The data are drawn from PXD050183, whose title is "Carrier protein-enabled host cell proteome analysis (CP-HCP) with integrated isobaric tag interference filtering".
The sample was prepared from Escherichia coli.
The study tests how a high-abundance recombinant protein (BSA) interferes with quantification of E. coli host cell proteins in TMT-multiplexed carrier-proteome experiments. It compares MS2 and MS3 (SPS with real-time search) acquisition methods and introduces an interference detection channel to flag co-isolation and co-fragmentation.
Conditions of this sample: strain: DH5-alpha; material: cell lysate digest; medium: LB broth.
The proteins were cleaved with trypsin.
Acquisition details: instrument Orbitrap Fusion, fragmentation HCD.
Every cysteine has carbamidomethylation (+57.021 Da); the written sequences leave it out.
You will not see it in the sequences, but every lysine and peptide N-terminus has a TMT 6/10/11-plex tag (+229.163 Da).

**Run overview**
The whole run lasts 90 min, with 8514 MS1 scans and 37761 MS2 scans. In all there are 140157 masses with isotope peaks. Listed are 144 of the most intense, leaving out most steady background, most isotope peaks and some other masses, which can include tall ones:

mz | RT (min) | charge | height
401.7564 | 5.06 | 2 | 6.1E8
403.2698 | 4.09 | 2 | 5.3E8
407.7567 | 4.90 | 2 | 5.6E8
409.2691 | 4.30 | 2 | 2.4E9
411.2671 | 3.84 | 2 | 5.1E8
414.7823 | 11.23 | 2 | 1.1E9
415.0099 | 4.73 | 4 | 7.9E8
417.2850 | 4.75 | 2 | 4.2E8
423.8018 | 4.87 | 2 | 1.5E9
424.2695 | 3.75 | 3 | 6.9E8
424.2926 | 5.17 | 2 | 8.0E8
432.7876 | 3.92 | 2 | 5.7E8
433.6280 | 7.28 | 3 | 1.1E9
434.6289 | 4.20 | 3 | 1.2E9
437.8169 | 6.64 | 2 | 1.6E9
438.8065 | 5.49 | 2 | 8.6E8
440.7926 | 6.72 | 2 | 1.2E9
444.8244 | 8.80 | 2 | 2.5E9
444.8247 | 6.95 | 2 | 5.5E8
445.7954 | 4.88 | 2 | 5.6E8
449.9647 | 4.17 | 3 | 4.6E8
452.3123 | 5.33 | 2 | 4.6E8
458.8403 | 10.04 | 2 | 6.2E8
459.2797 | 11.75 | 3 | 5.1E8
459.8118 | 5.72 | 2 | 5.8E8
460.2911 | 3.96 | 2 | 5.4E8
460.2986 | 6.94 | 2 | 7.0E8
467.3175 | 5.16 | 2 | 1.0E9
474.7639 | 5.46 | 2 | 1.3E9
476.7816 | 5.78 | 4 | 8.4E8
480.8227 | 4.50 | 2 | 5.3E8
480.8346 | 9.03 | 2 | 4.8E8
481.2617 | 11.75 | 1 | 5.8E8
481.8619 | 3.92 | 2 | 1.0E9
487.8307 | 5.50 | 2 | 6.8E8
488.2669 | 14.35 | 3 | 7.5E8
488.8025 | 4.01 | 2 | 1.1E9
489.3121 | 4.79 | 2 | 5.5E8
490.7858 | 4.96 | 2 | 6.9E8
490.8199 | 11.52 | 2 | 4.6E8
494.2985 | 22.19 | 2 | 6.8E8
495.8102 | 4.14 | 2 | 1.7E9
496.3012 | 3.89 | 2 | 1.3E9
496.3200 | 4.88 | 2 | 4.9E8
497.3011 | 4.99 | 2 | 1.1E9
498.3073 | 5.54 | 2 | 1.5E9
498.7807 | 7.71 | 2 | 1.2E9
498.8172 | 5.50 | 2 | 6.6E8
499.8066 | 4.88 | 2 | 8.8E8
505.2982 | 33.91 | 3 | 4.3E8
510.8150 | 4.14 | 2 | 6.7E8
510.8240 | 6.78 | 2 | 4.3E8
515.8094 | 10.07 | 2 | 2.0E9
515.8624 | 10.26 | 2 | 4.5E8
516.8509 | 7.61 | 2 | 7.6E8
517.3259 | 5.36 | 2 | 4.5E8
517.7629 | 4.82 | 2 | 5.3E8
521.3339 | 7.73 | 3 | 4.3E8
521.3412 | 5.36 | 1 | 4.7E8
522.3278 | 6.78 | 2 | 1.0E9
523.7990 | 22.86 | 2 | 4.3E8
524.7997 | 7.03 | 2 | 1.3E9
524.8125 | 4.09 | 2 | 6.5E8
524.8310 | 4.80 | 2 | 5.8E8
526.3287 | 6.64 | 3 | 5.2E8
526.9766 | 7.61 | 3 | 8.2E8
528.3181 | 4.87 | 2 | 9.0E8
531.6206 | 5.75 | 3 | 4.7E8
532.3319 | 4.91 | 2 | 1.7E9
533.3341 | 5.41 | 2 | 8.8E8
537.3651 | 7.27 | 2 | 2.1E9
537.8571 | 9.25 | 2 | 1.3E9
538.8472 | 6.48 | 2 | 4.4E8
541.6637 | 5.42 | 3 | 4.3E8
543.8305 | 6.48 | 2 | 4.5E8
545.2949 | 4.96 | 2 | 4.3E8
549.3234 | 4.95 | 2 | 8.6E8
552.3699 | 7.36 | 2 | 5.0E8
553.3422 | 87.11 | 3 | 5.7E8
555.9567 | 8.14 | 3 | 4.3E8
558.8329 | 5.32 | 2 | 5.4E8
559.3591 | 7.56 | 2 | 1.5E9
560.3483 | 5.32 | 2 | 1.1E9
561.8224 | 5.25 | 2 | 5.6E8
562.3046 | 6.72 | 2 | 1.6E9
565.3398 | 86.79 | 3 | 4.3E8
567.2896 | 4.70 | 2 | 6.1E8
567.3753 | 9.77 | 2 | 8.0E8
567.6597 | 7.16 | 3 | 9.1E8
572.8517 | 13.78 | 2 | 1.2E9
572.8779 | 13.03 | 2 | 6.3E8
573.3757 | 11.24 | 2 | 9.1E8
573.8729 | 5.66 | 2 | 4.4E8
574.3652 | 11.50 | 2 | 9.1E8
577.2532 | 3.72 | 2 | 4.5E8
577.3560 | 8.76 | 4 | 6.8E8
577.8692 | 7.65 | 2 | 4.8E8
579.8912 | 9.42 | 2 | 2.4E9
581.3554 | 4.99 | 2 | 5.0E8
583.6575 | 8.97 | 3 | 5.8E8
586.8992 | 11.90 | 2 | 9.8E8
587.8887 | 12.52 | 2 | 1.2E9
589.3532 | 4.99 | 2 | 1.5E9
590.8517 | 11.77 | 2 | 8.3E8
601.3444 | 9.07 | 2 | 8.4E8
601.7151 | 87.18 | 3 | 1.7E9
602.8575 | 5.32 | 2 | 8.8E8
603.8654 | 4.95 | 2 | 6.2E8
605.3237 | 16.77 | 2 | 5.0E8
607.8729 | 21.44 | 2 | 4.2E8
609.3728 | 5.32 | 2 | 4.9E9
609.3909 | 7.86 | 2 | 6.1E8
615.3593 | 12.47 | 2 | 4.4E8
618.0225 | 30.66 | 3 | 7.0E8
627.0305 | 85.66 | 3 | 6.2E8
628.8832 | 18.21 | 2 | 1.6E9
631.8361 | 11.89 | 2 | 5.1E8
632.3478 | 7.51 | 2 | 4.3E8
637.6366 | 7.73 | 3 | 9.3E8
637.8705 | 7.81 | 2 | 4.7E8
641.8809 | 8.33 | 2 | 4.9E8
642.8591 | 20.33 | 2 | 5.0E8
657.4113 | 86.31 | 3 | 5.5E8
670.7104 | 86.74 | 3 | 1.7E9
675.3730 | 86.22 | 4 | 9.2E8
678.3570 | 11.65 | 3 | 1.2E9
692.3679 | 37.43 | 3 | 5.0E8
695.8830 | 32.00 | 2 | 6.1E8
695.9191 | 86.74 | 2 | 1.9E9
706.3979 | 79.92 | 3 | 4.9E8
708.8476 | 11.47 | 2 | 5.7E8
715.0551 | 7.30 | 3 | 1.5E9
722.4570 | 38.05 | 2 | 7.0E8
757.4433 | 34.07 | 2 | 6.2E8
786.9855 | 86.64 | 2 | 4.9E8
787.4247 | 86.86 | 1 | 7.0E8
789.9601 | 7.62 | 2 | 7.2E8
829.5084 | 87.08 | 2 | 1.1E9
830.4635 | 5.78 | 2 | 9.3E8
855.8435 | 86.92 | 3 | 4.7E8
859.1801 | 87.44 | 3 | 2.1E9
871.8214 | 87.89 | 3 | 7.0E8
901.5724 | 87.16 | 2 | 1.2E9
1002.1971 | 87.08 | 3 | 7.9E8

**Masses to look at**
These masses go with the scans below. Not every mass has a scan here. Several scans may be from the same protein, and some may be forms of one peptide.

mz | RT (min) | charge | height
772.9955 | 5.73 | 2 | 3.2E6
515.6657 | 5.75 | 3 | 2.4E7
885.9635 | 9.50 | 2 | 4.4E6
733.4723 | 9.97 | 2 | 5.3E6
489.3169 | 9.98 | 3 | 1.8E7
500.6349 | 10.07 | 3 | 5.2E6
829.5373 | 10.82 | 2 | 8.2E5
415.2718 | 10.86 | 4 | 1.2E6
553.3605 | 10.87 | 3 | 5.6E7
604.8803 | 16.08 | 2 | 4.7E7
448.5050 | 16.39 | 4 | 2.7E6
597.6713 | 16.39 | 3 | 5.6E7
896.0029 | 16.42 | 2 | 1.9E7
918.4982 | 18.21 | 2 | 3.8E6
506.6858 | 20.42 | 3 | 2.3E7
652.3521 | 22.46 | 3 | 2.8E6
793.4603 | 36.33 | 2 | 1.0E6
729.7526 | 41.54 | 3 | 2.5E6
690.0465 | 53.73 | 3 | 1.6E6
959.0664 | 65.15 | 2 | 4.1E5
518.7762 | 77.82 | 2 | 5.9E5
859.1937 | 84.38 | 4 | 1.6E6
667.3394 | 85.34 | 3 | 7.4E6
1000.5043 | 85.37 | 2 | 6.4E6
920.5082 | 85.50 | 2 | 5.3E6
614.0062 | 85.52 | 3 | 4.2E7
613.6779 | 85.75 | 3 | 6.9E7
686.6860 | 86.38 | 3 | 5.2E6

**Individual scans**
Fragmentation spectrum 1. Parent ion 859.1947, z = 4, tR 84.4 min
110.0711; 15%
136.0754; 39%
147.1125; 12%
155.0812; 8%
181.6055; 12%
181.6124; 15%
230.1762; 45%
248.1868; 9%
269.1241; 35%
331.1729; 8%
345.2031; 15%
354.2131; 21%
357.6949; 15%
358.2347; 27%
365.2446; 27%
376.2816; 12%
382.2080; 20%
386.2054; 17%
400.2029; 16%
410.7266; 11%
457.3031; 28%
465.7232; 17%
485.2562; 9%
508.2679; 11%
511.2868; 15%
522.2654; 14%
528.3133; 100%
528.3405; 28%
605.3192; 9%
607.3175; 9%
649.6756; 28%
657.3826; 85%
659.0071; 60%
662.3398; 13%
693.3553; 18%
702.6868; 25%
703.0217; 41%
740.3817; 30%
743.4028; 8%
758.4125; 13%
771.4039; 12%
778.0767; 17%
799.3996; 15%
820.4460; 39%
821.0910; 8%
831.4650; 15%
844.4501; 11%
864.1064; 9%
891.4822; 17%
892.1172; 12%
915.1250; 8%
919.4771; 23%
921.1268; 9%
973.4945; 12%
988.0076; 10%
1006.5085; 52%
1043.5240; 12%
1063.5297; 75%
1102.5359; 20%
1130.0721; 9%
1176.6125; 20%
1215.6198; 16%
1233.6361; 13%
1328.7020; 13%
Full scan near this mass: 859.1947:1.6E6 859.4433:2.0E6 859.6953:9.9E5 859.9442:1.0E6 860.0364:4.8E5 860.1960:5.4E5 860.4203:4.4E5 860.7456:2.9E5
Peaks accounted for: 528.31 is y8-H2O++ | 657.38 is b4+ | 1063.53 is b8+ | 1006.51 is b7+ | 136.08 is immonium Y | 820.45 is b5+ | 269.12 is PGN internal | 457.30 is b2+ | 528.34 is b3+ | 358.23 is b1+ | 1176.61 is b9+ | 382.21 is PGNI internal | 891.48 is b6+ | 1215.62 is b10-H2O+ | 110.07 is immonium H | 1233.64 is b10+ | 376.28 is y1+ | 1043.52 is b17-NH3++ | 155.08 is GP internal
Proposed peptide: QVAEYADGIGPDYHMLIEETSQPGNIK
Probability correct: 0.90

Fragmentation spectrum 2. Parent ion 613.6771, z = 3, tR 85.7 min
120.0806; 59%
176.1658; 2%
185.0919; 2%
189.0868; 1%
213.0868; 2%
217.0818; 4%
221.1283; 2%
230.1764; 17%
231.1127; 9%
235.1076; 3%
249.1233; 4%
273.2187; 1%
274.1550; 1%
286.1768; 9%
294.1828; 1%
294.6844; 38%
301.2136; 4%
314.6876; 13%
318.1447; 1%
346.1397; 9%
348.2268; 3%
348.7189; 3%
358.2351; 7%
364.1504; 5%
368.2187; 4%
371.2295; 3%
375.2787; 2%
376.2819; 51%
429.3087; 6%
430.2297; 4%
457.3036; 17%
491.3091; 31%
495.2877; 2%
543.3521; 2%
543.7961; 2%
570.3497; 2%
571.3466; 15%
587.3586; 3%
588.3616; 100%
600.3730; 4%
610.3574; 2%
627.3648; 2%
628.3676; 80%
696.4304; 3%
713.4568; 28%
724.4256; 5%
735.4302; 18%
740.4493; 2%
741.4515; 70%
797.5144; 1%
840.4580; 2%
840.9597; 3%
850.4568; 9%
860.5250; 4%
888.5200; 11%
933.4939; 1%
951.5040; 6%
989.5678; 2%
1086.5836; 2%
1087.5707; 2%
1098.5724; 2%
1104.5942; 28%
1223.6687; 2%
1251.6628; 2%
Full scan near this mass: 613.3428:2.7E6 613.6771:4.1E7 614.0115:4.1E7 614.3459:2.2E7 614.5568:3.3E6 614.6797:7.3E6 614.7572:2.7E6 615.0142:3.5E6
Peaks accounted for: 588.36 is y3+ | 628.37 is b5+ | 741.45 is b6+ | 120.08 is immonium F | 376.28 is y1+ | 294.68 is y3++ | 491.31 is y2+ | 1104.59 is b9+ | 713.46 is a6+ | 735.43 is y4+ | 457.30 is b3+ | 571.35 is b4+ | 888.52 is b7+ | 346.14 is FTD-H2O internal | 850.46 is y5+ | 231.11 is FT-H2O internal | 358.24 is b2+ | 951.50 is y6+ | 429.31 is a3+ | 364.15 is FTD internal | 724.43 is b6-NH3+ | 217.08 is TD internal | 301.21 is b1+ | 600.37 is a5+ | 249.12 is FT internal | 368.22 is y4++ | 860.53 is a7+ | 1098.57 is y7+ | 221.13 is FT-CO internal | 1086.58 is b9-H2O+ | 1087.57 is b9-NH3+ | 989.57 is b8+ | 570.35 is y3-H2O+ | 610.36 is b5-H2O+ | 185.09 is PD-CO internal | 213.09 is PD internal | 543.35 is a4+ | 1251.66 is b10+ | 1223.67 is a10+ | 933.49 is y6-H2O+ | 273.22 is a1+ | 189.09 is TD-CO internal
Proposed peptide: AGVNGLFTDFPDK
Probability correct: 0.99

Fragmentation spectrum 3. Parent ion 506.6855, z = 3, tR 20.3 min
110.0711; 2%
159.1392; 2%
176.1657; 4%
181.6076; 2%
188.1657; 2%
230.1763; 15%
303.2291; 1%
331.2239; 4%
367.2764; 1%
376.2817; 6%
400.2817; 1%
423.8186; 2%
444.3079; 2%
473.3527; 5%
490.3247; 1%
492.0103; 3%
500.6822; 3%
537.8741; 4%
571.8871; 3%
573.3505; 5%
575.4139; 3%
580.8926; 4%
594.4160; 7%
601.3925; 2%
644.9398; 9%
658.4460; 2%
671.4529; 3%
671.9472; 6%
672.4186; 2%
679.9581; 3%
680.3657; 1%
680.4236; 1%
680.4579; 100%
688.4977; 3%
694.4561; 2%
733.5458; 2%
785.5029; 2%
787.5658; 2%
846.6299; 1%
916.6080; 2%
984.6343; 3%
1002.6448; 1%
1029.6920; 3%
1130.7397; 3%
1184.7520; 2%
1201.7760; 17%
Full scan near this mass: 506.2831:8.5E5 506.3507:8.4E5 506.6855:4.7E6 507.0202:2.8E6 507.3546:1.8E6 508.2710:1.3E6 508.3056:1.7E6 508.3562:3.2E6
Peaks accounted for: 594.42 is y6++ | 376.28 is y1+ | 473.35 is y4++ | 573.35 is b3+ | 537.87 is y5++ | 331.22 is b1+ | 571.89 is b6++ | 500.68 is prec-H2O+++ | 672.42 is b4+ | 444.31 is b2+ | 423.82 is y3++ | 785.50 is b5+ | 733.55 is y2+ | 303.23 is a1+ | 846.63 is y3+ | 367.28 is y2++
Proposed peptide: TLEVLKK
Probability correct: 0.98

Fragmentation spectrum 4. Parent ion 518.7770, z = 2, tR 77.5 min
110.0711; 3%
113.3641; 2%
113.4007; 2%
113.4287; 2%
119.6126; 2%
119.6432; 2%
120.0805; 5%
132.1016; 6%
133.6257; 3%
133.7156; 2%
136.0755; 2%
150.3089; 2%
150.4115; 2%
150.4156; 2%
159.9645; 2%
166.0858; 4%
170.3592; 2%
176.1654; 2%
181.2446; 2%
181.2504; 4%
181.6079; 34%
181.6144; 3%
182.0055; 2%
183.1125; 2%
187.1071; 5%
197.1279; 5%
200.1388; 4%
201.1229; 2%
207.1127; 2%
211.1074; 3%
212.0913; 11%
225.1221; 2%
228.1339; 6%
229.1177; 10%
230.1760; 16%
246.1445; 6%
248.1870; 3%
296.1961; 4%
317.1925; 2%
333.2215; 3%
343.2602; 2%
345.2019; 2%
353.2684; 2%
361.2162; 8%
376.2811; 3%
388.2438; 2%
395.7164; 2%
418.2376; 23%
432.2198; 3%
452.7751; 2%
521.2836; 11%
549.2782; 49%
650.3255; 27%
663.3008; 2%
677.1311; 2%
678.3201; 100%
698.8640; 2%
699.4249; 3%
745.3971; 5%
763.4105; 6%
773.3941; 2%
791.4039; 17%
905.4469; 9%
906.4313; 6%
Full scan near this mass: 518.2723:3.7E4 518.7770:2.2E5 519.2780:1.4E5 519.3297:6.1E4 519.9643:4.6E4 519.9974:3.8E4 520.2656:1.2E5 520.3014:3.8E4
Peaks accounted for: 678.32 is b4+ | 549.28 is b3+ | 650.33 is a4+ | 418.24 is b2+ | 791.40 is b5+ | 521.28 is a3+ | 229.12 is y2-NH3+ | 905.45 is b6+ | 361.22 is b1+ | 763.41 is a5+ | 246.14 is y2+ | 228.13 is y2-H2O+ | 132.10 is y1+ | 333.22 is a1+ | 773.39 is b5-H2O+
Proposed peptide: MGMELNL
Probability correct: 0.98

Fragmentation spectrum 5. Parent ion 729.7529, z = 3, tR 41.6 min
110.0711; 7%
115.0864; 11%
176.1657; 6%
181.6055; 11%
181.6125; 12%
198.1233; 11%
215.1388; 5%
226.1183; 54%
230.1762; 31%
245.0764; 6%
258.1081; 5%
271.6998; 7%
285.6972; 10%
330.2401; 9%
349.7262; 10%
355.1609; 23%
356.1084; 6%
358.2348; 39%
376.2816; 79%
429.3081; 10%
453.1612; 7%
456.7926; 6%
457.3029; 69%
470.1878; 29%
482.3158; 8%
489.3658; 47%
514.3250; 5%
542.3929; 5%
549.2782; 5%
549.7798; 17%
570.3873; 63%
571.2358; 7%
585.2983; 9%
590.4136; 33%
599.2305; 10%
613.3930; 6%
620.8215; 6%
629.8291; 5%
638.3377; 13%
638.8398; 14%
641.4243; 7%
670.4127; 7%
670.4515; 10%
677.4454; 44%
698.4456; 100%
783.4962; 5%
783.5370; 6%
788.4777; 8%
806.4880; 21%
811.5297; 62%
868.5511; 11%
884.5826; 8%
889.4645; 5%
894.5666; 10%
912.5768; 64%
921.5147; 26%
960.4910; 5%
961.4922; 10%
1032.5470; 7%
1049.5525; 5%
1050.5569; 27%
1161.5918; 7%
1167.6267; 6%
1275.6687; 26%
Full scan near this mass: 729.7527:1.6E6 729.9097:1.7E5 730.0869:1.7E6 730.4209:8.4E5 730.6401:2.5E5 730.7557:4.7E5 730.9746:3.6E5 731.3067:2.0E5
Peaks accounted for: 698.45 is b4+ | 376.28 is y1+ | 457.30 is b2+ | 912.58 is b6+ | 570.39 is b3+ | 811.53 is b5+ | 226.12 is PQ internal | 489.37 is y2+ | 677.45 is y4+ | 358.23 is b1+ | 590.41 is y3+ | 1050.56 is y7+ | 921.51 is y6+ | 1275.67 is y9+ | 806.49 is y5+ | 638.84 is y9++ M+1 | 638.34 is y9++ | 198.12 is PQ-CO internal | 429.31 is a2+ | 894.57 is b6-H2O+ | 670.45 is a4+ | 330.24 is a1+ | 884.58 is a6+ | 788.48 is y5-H2O+ | 1161.59 is y8-NH3+ | 1032.55 is y7-H2O+ | 245.08 is ED internal | 783.54 is a5+ | 258.11 is QE internal | 215.14 is LT internal | 542.39 is a3+ | 629.83 is y9-NH3++
Proposed peptide: QVIQLTPQEDESTLK
Probability correct: 0.99

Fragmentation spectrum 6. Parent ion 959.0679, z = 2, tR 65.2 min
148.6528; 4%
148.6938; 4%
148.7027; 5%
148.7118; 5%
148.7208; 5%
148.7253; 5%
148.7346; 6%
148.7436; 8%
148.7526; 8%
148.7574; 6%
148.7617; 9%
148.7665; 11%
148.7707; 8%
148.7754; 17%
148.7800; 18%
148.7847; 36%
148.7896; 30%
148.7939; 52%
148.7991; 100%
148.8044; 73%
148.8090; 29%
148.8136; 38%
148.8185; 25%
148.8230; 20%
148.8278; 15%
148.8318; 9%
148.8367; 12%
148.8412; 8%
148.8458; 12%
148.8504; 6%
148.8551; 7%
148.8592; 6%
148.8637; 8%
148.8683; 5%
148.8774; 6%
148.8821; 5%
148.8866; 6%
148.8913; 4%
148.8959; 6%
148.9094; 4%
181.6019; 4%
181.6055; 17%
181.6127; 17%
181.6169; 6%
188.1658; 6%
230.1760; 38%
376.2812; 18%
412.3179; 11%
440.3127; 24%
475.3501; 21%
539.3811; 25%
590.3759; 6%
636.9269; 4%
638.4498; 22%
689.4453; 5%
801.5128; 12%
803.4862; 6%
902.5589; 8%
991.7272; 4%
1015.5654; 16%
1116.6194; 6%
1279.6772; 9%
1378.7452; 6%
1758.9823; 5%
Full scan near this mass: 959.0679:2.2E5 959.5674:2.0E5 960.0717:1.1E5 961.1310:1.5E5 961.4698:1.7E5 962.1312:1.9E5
Peaks accounted for: 539.38 is b3+ | 440.31 is b2+ | 638.45 is b4+ | 475.35 is y2+ | 376.28 is y1+ | 1015.57 is y7+ | 801.51 is b5+ | 412.32 is a2+ | 1279.68 is y9+ | 902.56 is b6+ | 803.49 is y5+ | 590.38 is y3+ | 1378.75 is y10+ | 1116.62 is y8+ | 689.45 is y4+
Proposed peptide: PIVVYTPDNVDVK
Probability correct: 0.99

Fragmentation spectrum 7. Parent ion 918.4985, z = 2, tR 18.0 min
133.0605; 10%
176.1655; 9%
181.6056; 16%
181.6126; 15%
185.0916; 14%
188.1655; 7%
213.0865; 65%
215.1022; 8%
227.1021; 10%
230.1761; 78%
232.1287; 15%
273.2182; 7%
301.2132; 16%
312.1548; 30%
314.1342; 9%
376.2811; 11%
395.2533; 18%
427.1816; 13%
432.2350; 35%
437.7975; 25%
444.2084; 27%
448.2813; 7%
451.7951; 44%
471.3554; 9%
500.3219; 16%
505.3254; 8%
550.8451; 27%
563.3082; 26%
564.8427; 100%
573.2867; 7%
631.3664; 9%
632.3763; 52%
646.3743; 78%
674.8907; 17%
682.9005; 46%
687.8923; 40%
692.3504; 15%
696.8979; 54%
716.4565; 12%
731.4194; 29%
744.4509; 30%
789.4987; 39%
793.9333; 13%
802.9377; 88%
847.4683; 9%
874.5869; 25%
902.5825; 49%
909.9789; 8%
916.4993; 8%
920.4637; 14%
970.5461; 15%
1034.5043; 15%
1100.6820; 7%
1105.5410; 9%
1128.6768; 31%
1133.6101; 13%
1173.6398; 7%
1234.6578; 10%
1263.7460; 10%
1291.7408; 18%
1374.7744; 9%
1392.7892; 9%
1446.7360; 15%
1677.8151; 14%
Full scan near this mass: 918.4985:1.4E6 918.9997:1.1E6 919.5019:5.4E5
Peaks accounted for: 564.84 is b6++ | 802.94 is b10++ | 646.37 is b7++ | 696.90 is b8++ | 902.58 is b4+ | 687.89 is b8-H2O++ | 789.50 is b3+ | 432.24 is b2+ | 1128.68 is b6+ | 444.21 is y4+ | 874.59 is a4+ | 1291.74 is b7+ | 232.13 is y2+ | 427.18 is y4-NH3+ | 793.93 is b10-H2O++ | 133.06 is y1+ | 1263.75 is a7+ | 1374.77 is b8-H2O+ | 471.36 is KL internal | 1392.79 is b8+ | 909.98 is prec-NH3++ | 215.10 is y2-NH3+ | 1100.68 is a6+
Proposed peptide: SDKLPEYTPDVN
Probability correct: 0.99

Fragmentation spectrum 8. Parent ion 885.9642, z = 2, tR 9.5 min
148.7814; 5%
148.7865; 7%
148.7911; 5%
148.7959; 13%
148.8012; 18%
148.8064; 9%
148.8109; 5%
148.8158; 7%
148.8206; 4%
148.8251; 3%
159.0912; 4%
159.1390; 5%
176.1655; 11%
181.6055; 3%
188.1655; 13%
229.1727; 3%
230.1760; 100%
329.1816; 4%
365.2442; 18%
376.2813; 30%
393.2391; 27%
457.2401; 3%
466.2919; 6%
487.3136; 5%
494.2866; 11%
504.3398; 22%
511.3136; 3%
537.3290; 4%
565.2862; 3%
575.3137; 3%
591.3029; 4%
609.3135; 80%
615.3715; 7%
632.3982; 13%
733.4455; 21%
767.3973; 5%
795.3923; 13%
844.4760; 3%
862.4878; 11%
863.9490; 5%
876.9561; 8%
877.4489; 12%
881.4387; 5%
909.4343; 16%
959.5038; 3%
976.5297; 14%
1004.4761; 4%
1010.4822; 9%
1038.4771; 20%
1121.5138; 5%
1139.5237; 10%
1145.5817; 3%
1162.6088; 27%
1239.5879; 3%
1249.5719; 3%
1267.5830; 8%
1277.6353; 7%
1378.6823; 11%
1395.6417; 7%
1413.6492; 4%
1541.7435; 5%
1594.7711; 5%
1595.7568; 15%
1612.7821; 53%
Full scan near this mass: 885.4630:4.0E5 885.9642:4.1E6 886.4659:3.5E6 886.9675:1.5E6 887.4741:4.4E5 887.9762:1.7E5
Peaks accounted for: 609.31 is b3+ | 376.28 is y1+ | 393.24 is b1+ | 1162.61 is y7+ | 504.34 is y2+ | 733.45 is y4+ | 1038.48 is b6+ | 365.24 is a1+ | 909.43 is b5+ | 976.53 is y6+ | 632.40 is y3+ | 795.39 is b4+ | 877.45 is prec-NH3++ | 862.49 is y5+ | 1378.68 is y9+ | 494.29 is b2+ | 1139.52 is b7+ | 1010.48 is a6+ | 1267.58 is b8+ | 876.96 is prec-H2O++ | 615.37 is y3-NH3+ | 1277.64 is y8+ | 1395.64 is b9+ | 466.29 is a2+ | 767.40 is a4+ | 881.44 is a5+ | 1121.51 is b7-H2O+ | 487.31 is y2-NH3+ | 591.30 is b3-H2O+ | 159.09 is immonium W | 844.48 is y5-H2O+ | 1145.58 is y7-NH3+ | 959.50 is y6-NH3+ | 1239.59 is a8+ | 1249.57 is b8-H2O+
Proposed peptide: YTDWNETQQK
Probability correct: 0.99

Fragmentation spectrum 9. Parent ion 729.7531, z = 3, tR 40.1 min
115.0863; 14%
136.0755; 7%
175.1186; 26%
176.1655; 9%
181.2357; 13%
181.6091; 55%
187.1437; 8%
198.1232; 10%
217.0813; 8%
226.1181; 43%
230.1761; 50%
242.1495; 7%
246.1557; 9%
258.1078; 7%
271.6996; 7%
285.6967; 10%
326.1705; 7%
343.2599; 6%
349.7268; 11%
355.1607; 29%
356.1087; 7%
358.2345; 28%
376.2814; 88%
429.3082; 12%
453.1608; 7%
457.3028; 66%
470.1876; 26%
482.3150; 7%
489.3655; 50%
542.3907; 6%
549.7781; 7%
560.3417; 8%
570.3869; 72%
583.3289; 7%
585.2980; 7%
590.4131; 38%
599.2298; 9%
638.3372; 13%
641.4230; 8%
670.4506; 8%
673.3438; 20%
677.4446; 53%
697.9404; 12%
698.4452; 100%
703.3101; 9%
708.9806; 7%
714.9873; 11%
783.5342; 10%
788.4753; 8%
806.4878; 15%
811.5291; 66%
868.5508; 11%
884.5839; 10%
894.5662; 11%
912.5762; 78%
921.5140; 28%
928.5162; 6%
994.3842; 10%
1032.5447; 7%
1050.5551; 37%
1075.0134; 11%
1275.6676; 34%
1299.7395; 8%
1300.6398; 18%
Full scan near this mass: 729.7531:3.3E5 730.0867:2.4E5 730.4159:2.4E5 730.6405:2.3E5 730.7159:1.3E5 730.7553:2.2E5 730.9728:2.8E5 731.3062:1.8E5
The same precursor as scan 5, but 2 min earlier. The peaks in common include scan 5's y2+, y3+, y4+, y5+, y6+, y7+, y9+ and y9++.
Peaks accounted for: 698.45 is b4+ | 376.28 is y1+ | 912.58 is b6+ | 570.39 is b3+ | 457.30 is b2+ | 811.53 is b5+ | 677.44 is y4+ | 489.37 is y2+ | 226.12 is PQ internal | 590.41 is y3+ | 1050.56 is y7+ | 1275.67 is y9+ | 921.51 is y6+ | 358.23 is b1+ | 806.49 is y5+ | 638.34 is y9++ | 429.31 is a2+ | 894.57 is b6-H2O+ | 884.58 is a6+ | 198.12 is PQ-CO internal | 783.53 is a5+ | 217.08 is ES internal | 788.48 is y5-H2O+ | 670.45 is a4+ | 1032.54 is y7-H2O+ | 242.15 is IQ internal | 542.39 is a3+
Proposed peptide: QVIQLTPQEDESTLK
Probability correct: 0.99

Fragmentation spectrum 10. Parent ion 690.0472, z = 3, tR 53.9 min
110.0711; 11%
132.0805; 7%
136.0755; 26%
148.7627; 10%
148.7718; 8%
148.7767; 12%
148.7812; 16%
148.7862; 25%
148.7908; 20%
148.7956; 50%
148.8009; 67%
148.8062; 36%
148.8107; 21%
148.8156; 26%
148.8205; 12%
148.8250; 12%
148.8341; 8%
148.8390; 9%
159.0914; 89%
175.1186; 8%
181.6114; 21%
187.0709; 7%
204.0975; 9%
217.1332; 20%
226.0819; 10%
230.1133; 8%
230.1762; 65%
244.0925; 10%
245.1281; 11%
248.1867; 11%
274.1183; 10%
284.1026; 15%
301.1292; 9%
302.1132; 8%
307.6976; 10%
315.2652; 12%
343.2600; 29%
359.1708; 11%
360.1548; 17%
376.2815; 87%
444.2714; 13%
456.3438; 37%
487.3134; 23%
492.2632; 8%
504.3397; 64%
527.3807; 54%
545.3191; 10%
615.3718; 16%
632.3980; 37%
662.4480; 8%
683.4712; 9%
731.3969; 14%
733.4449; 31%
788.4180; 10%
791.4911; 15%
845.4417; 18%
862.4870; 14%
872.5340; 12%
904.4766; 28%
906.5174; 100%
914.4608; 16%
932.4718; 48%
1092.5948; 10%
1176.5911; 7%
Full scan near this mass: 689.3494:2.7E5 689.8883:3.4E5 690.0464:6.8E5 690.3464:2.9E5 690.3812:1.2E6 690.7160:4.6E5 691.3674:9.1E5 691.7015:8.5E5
Relative to scan 8, this peptide measures about 297.21 Da heavier. Shared peaks include scan 8's y1+, y2+, y3+, y4+ and y5+. Moved by the same mass: that scan's b2+ to 791.49 (b5+ here), b3+ to 906.52 (b6+ here), b4+ to 1092.59 (b7+ here).
Peaks accounted for: 906.52 is b6+ | 159.09 is immonium W | 376.28 is y1+ | 504.34 is y2+ | 527.38 is b3+ | 456.34 is b2+ | 632.40 is y3+ | 733.44 is y4+ | 343.26 is b1+ | 136.08 is immonium Y | 487.31 is y2-NH3+ | 615.37 is y3-NH3+ | 791.49 is b5+ | 862.49 is y5+ | 315.27 is a1+ | 226.08 is NE-H2O internal | 1092.59 is b7+ | 244.09 is NE internal | 274.12 is DW-CO internal | 301.13 is WN internal | 230.11 is TQ internal | 302.11 is DW internal
Proposed peptide: LIAYTDWNETQQK
Probability correct: 0.99

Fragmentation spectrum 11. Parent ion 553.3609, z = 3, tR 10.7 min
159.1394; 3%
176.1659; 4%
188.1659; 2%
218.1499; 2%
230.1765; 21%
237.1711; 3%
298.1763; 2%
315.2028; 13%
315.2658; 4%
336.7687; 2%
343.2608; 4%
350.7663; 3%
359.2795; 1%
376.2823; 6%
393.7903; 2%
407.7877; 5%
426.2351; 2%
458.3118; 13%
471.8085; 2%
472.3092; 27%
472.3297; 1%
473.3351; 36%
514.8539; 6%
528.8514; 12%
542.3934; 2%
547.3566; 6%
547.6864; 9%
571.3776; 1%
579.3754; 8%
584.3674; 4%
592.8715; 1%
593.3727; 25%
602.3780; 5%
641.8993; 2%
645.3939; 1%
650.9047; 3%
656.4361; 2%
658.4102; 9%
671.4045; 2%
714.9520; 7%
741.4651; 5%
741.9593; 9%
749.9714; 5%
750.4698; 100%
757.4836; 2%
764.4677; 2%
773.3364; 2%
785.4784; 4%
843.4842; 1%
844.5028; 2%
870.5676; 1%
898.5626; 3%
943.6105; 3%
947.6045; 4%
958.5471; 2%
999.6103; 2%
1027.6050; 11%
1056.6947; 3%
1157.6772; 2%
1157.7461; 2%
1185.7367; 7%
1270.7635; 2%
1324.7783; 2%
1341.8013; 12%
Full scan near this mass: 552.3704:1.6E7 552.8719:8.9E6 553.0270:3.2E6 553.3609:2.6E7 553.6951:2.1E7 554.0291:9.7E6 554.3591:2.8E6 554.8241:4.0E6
Peaks accounted for: 473.34 is y2+ | 472.31 is b4++ | 593.37 is b6++ | 528.85 is b5++ | 658.41 is y7++ | 547.69 is prec-NH3+++ | 1185.74 is b6+ | 376.28 is y1+ | 547.36 is prec-H2O+++ | 602.38 is y3+ | 407.79 is b3++ | 343.26 is b1+ | 584.37 is y3-H2O+ | 315.27 is a1+ | 350.77 is b2++ | 943.61 is b4+ | 1056.69 is b5+ | 237.17 is y2++ | 958.55 is y6+ | 844.50 is y5+ | 641.90 is b7++ | 1157.75 is a6+
Proposed peptide: IKNELEPK
Probability correct: 0.99

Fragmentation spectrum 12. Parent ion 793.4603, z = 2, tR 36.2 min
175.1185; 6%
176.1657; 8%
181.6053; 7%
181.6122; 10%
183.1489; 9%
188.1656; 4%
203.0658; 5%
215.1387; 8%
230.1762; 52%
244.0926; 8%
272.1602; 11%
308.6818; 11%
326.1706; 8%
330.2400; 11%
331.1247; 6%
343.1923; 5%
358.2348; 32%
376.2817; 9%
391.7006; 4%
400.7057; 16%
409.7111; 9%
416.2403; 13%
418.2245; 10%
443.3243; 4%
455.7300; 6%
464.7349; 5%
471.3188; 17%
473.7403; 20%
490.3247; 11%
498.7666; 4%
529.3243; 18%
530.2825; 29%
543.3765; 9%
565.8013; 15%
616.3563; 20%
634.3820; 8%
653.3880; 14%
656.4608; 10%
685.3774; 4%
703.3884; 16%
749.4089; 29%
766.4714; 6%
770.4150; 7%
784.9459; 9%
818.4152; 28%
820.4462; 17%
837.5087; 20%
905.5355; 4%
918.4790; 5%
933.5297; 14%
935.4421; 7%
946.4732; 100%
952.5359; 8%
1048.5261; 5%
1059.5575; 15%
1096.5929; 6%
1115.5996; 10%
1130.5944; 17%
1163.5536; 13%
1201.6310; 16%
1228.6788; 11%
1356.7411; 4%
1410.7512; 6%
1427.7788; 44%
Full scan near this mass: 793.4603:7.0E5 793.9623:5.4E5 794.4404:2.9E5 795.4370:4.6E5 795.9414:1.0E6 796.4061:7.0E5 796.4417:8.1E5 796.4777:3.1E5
Peaks accounted for: 358.23 is b1+ | 749.41 is b4+ | 837.51 is y5+ | 820.45 is b5+ | 471.32 is b2+ | 653.39 is y3+ | 933.53 is b6+ | 490.32 is y2+ | 330.24 is a1+ | 1228.68 is y8+ | 1115.60 is y7+ | 376.28 is y1+ | 784.95 is prec-NH3++ | 634.38 is b3+ | 952.54 is y6+ | 766.47 is y4+ | 1096.59 is b7+ | 443.32 is a2+ | 905.54 is a6+
Proposed peptide: QLYDALYNK
Probability correct: 0.99

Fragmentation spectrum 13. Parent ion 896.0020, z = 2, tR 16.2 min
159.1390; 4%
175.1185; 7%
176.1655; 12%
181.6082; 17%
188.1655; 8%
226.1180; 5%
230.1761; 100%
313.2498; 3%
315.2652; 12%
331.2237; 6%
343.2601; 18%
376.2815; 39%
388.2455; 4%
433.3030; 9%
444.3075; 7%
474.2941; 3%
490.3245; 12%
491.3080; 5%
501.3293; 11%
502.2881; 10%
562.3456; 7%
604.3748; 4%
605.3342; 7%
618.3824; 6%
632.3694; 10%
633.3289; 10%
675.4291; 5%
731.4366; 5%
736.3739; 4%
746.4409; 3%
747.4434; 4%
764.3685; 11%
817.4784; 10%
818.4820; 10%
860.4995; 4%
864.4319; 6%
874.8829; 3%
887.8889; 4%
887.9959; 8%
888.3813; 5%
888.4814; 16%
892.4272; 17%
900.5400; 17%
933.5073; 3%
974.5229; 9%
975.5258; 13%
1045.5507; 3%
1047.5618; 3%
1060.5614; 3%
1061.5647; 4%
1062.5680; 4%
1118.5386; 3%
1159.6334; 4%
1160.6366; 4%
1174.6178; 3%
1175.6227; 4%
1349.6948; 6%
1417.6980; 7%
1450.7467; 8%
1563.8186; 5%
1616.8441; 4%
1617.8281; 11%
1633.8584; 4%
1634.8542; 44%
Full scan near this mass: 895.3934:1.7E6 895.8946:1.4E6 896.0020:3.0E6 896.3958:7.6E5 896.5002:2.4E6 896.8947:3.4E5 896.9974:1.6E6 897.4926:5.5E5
Peaks accounted for: 376.28 is y1+ | 343.26 is b1+ | 315.27 is a1+ | 490.32 is y2+ | 501.33 is b3+ | 632.37 is b4+ | 818.48 is y5+ M+1 | 817.48 is y5+ | 974.52 is b7+ | 444.31 is b2+ | 618.38 is y3+ | 731.44 is b5+ | 1062.57 is y7+ M+2 | 604.37 is a4+ | 1160.64 is y8+ M+1 | 1159.63 is y8+ | 1061.56 is y7+ M+1 | 1045.55 is b8+ | 1060.56 is y7+ | 746.44 is y4+
Proposed peptide: LTGMVQDAQQNK
Probability correct: 0.99

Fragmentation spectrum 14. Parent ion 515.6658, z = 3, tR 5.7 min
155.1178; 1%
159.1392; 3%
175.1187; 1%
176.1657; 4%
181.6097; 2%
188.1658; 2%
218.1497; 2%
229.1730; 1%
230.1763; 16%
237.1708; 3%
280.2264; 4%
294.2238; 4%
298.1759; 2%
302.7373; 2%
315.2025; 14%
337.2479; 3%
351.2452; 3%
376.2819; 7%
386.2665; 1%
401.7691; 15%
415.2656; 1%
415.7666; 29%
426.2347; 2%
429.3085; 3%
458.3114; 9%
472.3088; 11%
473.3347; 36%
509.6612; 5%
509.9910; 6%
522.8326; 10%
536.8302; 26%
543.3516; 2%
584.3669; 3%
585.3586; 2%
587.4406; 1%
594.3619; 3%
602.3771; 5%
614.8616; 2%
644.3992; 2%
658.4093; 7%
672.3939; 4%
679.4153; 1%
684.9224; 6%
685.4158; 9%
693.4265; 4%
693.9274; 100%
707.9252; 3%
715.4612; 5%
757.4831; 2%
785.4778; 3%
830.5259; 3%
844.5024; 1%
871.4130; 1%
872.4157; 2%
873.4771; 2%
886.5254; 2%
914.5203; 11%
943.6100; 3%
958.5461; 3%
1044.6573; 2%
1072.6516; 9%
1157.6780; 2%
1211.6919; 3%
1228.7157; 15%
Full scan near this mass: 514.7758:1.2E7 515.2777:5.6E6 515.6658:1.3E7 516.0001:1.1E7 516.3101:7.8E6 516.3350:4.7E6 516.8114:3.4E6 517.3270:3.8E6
Compared with scan 11, the neutral mass is about 113.09 Da lighter. The peaks in common include that scan's y1+, y2+, y2++, y3+, y5+ and y6+. Shifted by that mass, divided by the ion's charge: scan 11's b2++ to 294.22 (b1++ here), b3++ to 351.25 (b2++ here), b4+ to 830.53 (b3+ here), b4++ to 415.77 (b3++ here), b5+ to 943.61 (b4+ here).
Peaks accounted for: 473.33 is y2+ | 415.77 is b3++ | 536.83 is b5++ | 472.31 is b4++ | 1072.65 is b5+ | 376.28 is y1+ | 509.99 is prec-NH3+++ | 715.46 is y4+ | 602.38 is y3+ | 509.66 is prec-H2O+++ | 294.22 is b1++ | 237.17 is y2++ | 943.61 is b4+ | 351.25 is b2++ | 584.37 is y3-H2O+ | 958.55 is y6+ | 830.53 is b3+ | 1044.66 is a5+ | 585.36 is b6++ | 844.50 is y5+ | 587.44 is b1+
Proposed peptide: KNELEPK
Probability correct: 0.99

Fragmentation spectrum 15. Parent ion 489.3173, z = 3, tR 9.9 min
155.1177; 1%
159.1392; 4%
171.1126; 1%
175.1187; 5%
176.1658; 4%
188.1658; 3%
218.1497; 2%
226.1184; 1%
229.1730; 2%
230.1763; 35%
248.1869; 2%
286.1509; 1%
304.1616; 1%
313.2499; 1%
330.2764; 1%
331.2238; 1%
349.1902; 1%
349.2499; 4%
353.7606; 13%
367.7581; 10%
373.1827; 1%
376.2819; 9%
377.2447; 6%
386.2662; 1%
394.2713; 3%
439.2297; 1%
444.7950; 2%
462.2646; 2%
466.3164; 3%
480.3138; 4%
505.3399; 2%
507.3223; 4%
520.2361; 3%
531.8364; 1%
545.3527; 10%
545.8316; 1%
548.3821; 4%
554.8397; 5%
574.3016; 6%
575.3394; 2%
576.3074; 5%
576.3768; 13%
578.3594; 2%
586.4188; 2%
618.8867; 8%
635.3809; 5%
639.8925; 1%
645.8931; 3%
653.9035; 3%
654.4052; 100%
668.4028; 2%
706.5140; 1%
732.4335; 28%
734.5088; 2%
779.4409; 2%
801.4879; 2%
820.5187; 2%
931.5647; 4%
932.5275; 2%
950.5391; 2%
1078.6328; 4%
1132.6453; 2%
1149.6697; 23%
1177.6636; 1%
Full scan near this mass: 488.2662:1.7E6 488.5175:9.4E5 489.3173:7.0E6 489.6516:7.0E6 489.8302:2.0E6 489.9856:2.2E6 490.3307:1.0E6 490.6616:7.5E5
Peaks accounted for: 732.43 is y5+ | 367.76 is b2++ | 545.35 is y6++ | 376.28 is y1+ | 377.24 is b1+ | 635.38 is y4+ | 507.32 is y2+ | 349.25 is a1+ | 480.31 is b5++ | 578.36 is y3+ | 734.51 is b2+ | 444.80 is b4++ | 706.51 is a2+ | 545.83 is b6++
Proposed peptide: FKPGAMK
Probability correct: 0.99

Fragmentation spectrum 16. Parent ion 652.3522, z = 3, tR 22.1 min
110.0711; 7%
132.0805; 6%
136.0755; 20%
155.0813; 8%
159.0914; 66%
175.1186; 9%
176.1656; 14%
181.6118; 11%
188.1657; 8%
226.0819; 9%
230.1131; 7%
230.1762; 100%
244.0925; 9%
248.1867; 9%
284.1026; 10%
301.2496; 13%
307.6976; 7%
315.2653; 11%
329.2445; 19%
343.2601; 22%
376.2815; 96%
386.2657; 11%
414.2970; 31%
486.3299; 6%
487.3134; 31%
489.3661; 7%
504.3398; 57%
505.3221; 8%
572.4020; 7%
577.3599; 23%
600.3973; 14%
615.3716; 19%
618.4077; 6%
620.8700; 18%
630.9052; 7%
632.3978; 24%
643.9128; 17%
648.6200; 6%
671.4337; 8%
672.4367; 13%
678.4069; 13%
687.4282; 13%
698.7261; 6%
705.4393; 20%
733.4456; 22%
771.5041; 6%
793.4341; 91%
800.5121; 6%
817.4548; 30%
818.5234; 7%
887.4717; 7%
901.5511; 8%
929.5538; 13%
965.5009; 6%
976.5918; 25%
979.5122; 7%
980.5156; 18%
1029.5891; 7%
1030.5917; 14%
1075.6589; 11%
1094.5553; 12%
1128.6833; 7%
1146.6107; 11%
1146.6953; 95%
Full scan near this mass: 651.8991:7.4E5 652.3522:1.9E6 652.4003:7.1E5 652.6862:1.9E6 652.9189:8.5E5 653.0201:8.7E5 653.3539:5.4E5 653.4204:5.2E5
Compared with scan 10, the neutral mass is about 113.08 Da lighter. Shared peaks include that scan's b1+, y1+, y2+, y3+ and y4+. Moved by the same mass: scan 10's b3+ to 414.30 (b2+ here), b5+ to 678.41 (b4+ here), b6+ to 793.43 (b5+ here), b7+ to 979.51 (b6+ here).
Peaks accounted for: 376.28 is y1+ | 793.43 is b5+ | 159.09 is immonium W | 504.34 is y2+ | 414.30 is b2+ | 487.31 is y2-NH3+ | 632.40 is y3+ | 577.36 is b3+ | 343.26 is b1+ | 733.45 is y4+ | 136.08 is immonium Y | 615.37 is y3-NH3+ | 678.41 is b4+ | 315.27 is a1+ | 226.08 is NE-H2O internal | 244.09 is NE internal | 230.11 is TQ internal | 979.51 is b6+ | 486.33 is y2-H2O+
Proposed peptide: IAYTDWNETQQK
Probability correct: 0.99

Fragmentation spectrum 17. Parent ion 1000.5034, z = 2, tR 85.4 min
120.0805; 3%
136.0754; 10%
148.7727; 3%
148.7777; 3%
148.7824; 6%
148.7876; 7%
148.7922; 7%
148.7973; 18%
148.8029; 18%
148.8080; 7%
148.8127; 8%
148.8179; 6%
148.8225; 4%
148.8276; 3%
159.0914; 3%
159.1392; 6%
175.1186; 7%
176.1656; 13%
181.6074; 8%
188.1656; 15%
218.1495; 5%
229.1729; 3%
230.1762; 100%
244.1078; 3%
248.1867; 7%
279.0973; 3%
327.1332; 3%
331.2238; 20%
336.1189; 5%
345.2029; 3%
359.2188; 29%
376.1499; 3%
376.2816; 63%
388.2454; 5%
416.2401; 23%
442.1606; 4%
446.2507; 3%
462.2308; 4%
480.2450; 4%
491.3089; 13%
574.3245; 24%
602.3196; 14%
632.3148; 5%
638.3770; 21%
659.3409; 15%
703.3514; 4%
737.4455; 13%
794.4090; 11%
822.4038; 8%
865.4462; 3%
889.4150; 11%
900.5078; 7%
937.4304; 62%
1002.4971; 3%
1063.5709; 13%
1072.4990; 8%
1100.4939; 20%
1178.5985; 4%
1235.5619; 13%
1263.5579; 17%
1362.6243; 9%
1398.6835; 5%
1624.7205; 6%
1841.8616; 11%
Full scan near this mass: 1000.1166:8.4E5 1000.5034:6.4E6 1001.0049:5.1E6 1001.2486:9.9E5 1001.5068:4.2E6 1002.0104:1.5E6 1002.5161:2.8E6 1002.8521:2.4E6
Peaks accounted for: 376.28 is y1+ | 937.43 is b6+ | 359.22 is b1+ | 574.32 is a3+ | 416.24 is b2+ | 638.38 is y3+ | 331.22 is a1+ | 1100.49 is b7+ | 1263.56 is b8+ | 659.34 is b4+ | 602.32 is b3+ | 491.31 is y2+ | 1063.57 is y6+ | 737.45 is y4+ | 1235.56 is a8+ | 794.41 is a5+ | 136.08 is immonium Y | 1362.62 is b9+ | 822.40 is b5+ | 1072.50 is a7+ | 900.51 is y5+ | 1624.72 is b11+ | 1398.68 is y9+ | 336.12 is GYD internal | 388.25 is a2+ | 442.16 is YDY internal | 1178.60 is y7+ | 159.09 is immonium W | 120.08 is immonium F | 279.10 is YD internal | 244.11 is GW internal | 327.13 is YY internal
Proposed peptide: EGWGYDYYVFDK
Probability correct: 0.99

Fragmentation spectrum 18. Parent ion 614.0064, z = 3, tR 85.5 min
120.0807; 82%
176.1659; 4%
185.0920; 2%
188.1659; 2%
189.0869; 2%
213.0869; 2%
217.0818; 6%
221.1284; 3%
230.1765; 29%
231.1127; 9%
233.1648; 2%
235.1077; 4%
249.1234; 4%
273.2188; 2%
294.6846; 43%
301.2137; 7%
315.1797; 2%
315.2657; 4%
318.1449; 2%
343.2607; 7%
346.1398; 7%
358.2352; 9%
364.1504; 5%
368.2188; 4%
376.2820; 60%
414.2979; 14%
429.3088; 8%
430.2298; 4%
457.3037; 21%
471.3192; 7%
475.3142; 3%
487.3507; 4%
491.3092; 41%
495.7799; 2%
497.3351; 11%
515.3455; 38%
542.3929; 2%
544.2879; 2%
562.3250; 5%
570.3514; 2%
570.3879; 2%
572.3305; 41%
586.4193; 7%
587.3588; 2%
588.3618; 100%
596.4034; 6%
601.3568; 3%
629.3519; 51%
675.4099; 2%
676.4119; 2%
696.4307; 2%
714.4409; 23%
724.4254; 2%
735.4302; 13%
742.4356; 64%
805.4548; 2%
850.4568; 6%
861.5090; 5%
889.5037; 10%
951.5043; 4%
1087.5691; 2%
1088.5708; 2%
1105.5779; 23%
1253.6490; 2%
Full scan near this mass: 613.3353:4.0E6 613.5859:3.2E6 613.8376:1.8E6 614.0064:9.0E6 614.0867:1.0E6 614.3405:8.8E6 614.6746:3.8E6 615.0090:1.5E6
Compared with scan 2, the neutral mass is about 0.99 Da heavier. Shared peaks include scan 2's y1+, y2+, y3+, y3++, y4+, y4++, y5+ and y6+. Shifted by that mass: scan 2's b4+ to 572.33, b5+ to 629.35, b6+ to 742.44, b7+ to 889.50, b9+ to 1105.58.
Peaks accounted for: 588.36 is y3+ | 120.08 is immonium F | 742.44 is b6+ | 376.28 is y1+ | 629.35 is b5+ | 294.68 is y3++ | 572.33 is b4+ | 491.31 is y2+ | 714.44 is a6+ | 1105.58 is b9+ | 457.30 is b3+ | 735.43 is y4+ | 889.50 is b7+ | 358.24 is b2+ | 231.11 is FT-H2O internal | 429.31 is a3+ | 301.21 is b1+ | 850.46 is y5+ | 217.08 is TD internal | 861.51 is a7+ | 951.50 is y6+ | 368.22 is y4++ | 249.12 is FT internal | 601.36 is a5+ | 221.13 is FT-CO internal | 724.43 is b6-H2O+ | 273.22 is a1+ | 213.09 is PD internal | 185.09 is PD-CO internal | 189.09 is TD-CO internal | 1088.57 is b9-NH3+ | 1087.57 is b9-H2O+ | 570.35 is y3-H2O+
Proposed peptide: AGVN[+0.9840]GLFTDFPDK
Probability correct: 0.99

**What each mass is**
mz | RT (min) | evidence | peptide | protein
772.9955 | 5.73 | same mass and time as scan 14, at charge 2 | KNELEPK | glpQ
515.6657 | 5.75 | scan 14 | KNELEPK | glpQ
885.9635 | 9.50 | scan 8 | YTDWNETQQK | glpQ
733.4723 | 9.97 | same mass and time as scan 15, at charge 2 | FKPGAMK | glpQ
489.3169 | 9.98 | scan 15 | FKPGAMK | glpQ
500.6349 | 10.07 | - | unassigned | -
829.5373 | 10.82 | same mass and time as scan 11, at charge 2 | IKNELEPK | glpQ
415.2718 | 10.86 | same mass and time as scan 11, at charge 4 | IKNELEPK | glpQ
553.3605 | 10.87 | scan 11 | IKNELEPK | glpQ
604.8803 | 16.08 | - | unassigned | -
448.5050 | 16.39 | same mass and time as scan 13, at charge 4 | LTGMVQDAQQNK | glpQ
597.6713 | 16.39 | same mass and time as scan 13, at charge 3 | LTGMVQDAQQNK | glpQ
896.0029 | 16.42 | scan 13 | LTGMVQDAQQNK | glpQ
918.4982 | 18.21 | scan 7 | SDKLPEYTPDVN | glpQ
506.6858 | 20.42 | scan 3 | TLEVLKK | glpQ (or a close relative)
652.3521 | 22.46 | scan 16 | IAYTDWNETQQK | glpQ
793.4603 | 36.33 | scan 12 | QLYDALYNK | glpQ
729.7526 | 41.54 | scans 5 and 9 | QVIQLTPQEDESTLK | eco
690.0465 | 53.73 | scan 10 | LIAYTDWNETQQK | glpQ
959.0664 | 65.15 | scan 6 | PIVVYTPDNVDVK | eco
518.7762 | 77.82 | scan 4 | MGMELNL | glpQ
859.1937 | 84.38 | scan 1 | QVAEYADGIGPDYHMLIEETSQPGNIK | glpQ
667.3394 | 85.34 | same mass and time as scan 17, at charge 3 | EGWGYDYYVFDK | eco
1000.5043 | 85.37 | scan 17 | EGWGYDYYVFDK | eco
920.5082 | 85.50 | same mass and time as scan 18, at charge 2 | AGVN[+0.9840]GLFTDFPDK | glpQ
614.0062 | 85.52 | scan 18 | AGVN[+0.9840]GLFTDFPDK | glpQ
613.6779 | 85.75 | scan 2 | AGVNGLFTDFPDK | glpQ
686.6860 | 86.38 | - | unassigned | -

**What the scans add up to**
- Scans 1, 2, 3, 4, 7, 8, 10, 11, 12, 13, 14, 15, 16 and 18: 13 peptides of Glycerophosphodiester phosphodiesterase, periplasmic (glpQ, P09394). These scans cover residues 189-195, 218-232, 235-247, 262-307 and 317-350 of its 358 residues. 1 of the peptides could also come from a close relative.
- Scans 5, 6, 9 and 17: 3 peptides of Ecotin (eco, Q8XE46). These scans cover residues 43-57, 85-96 and 134-146 of its 162 residues.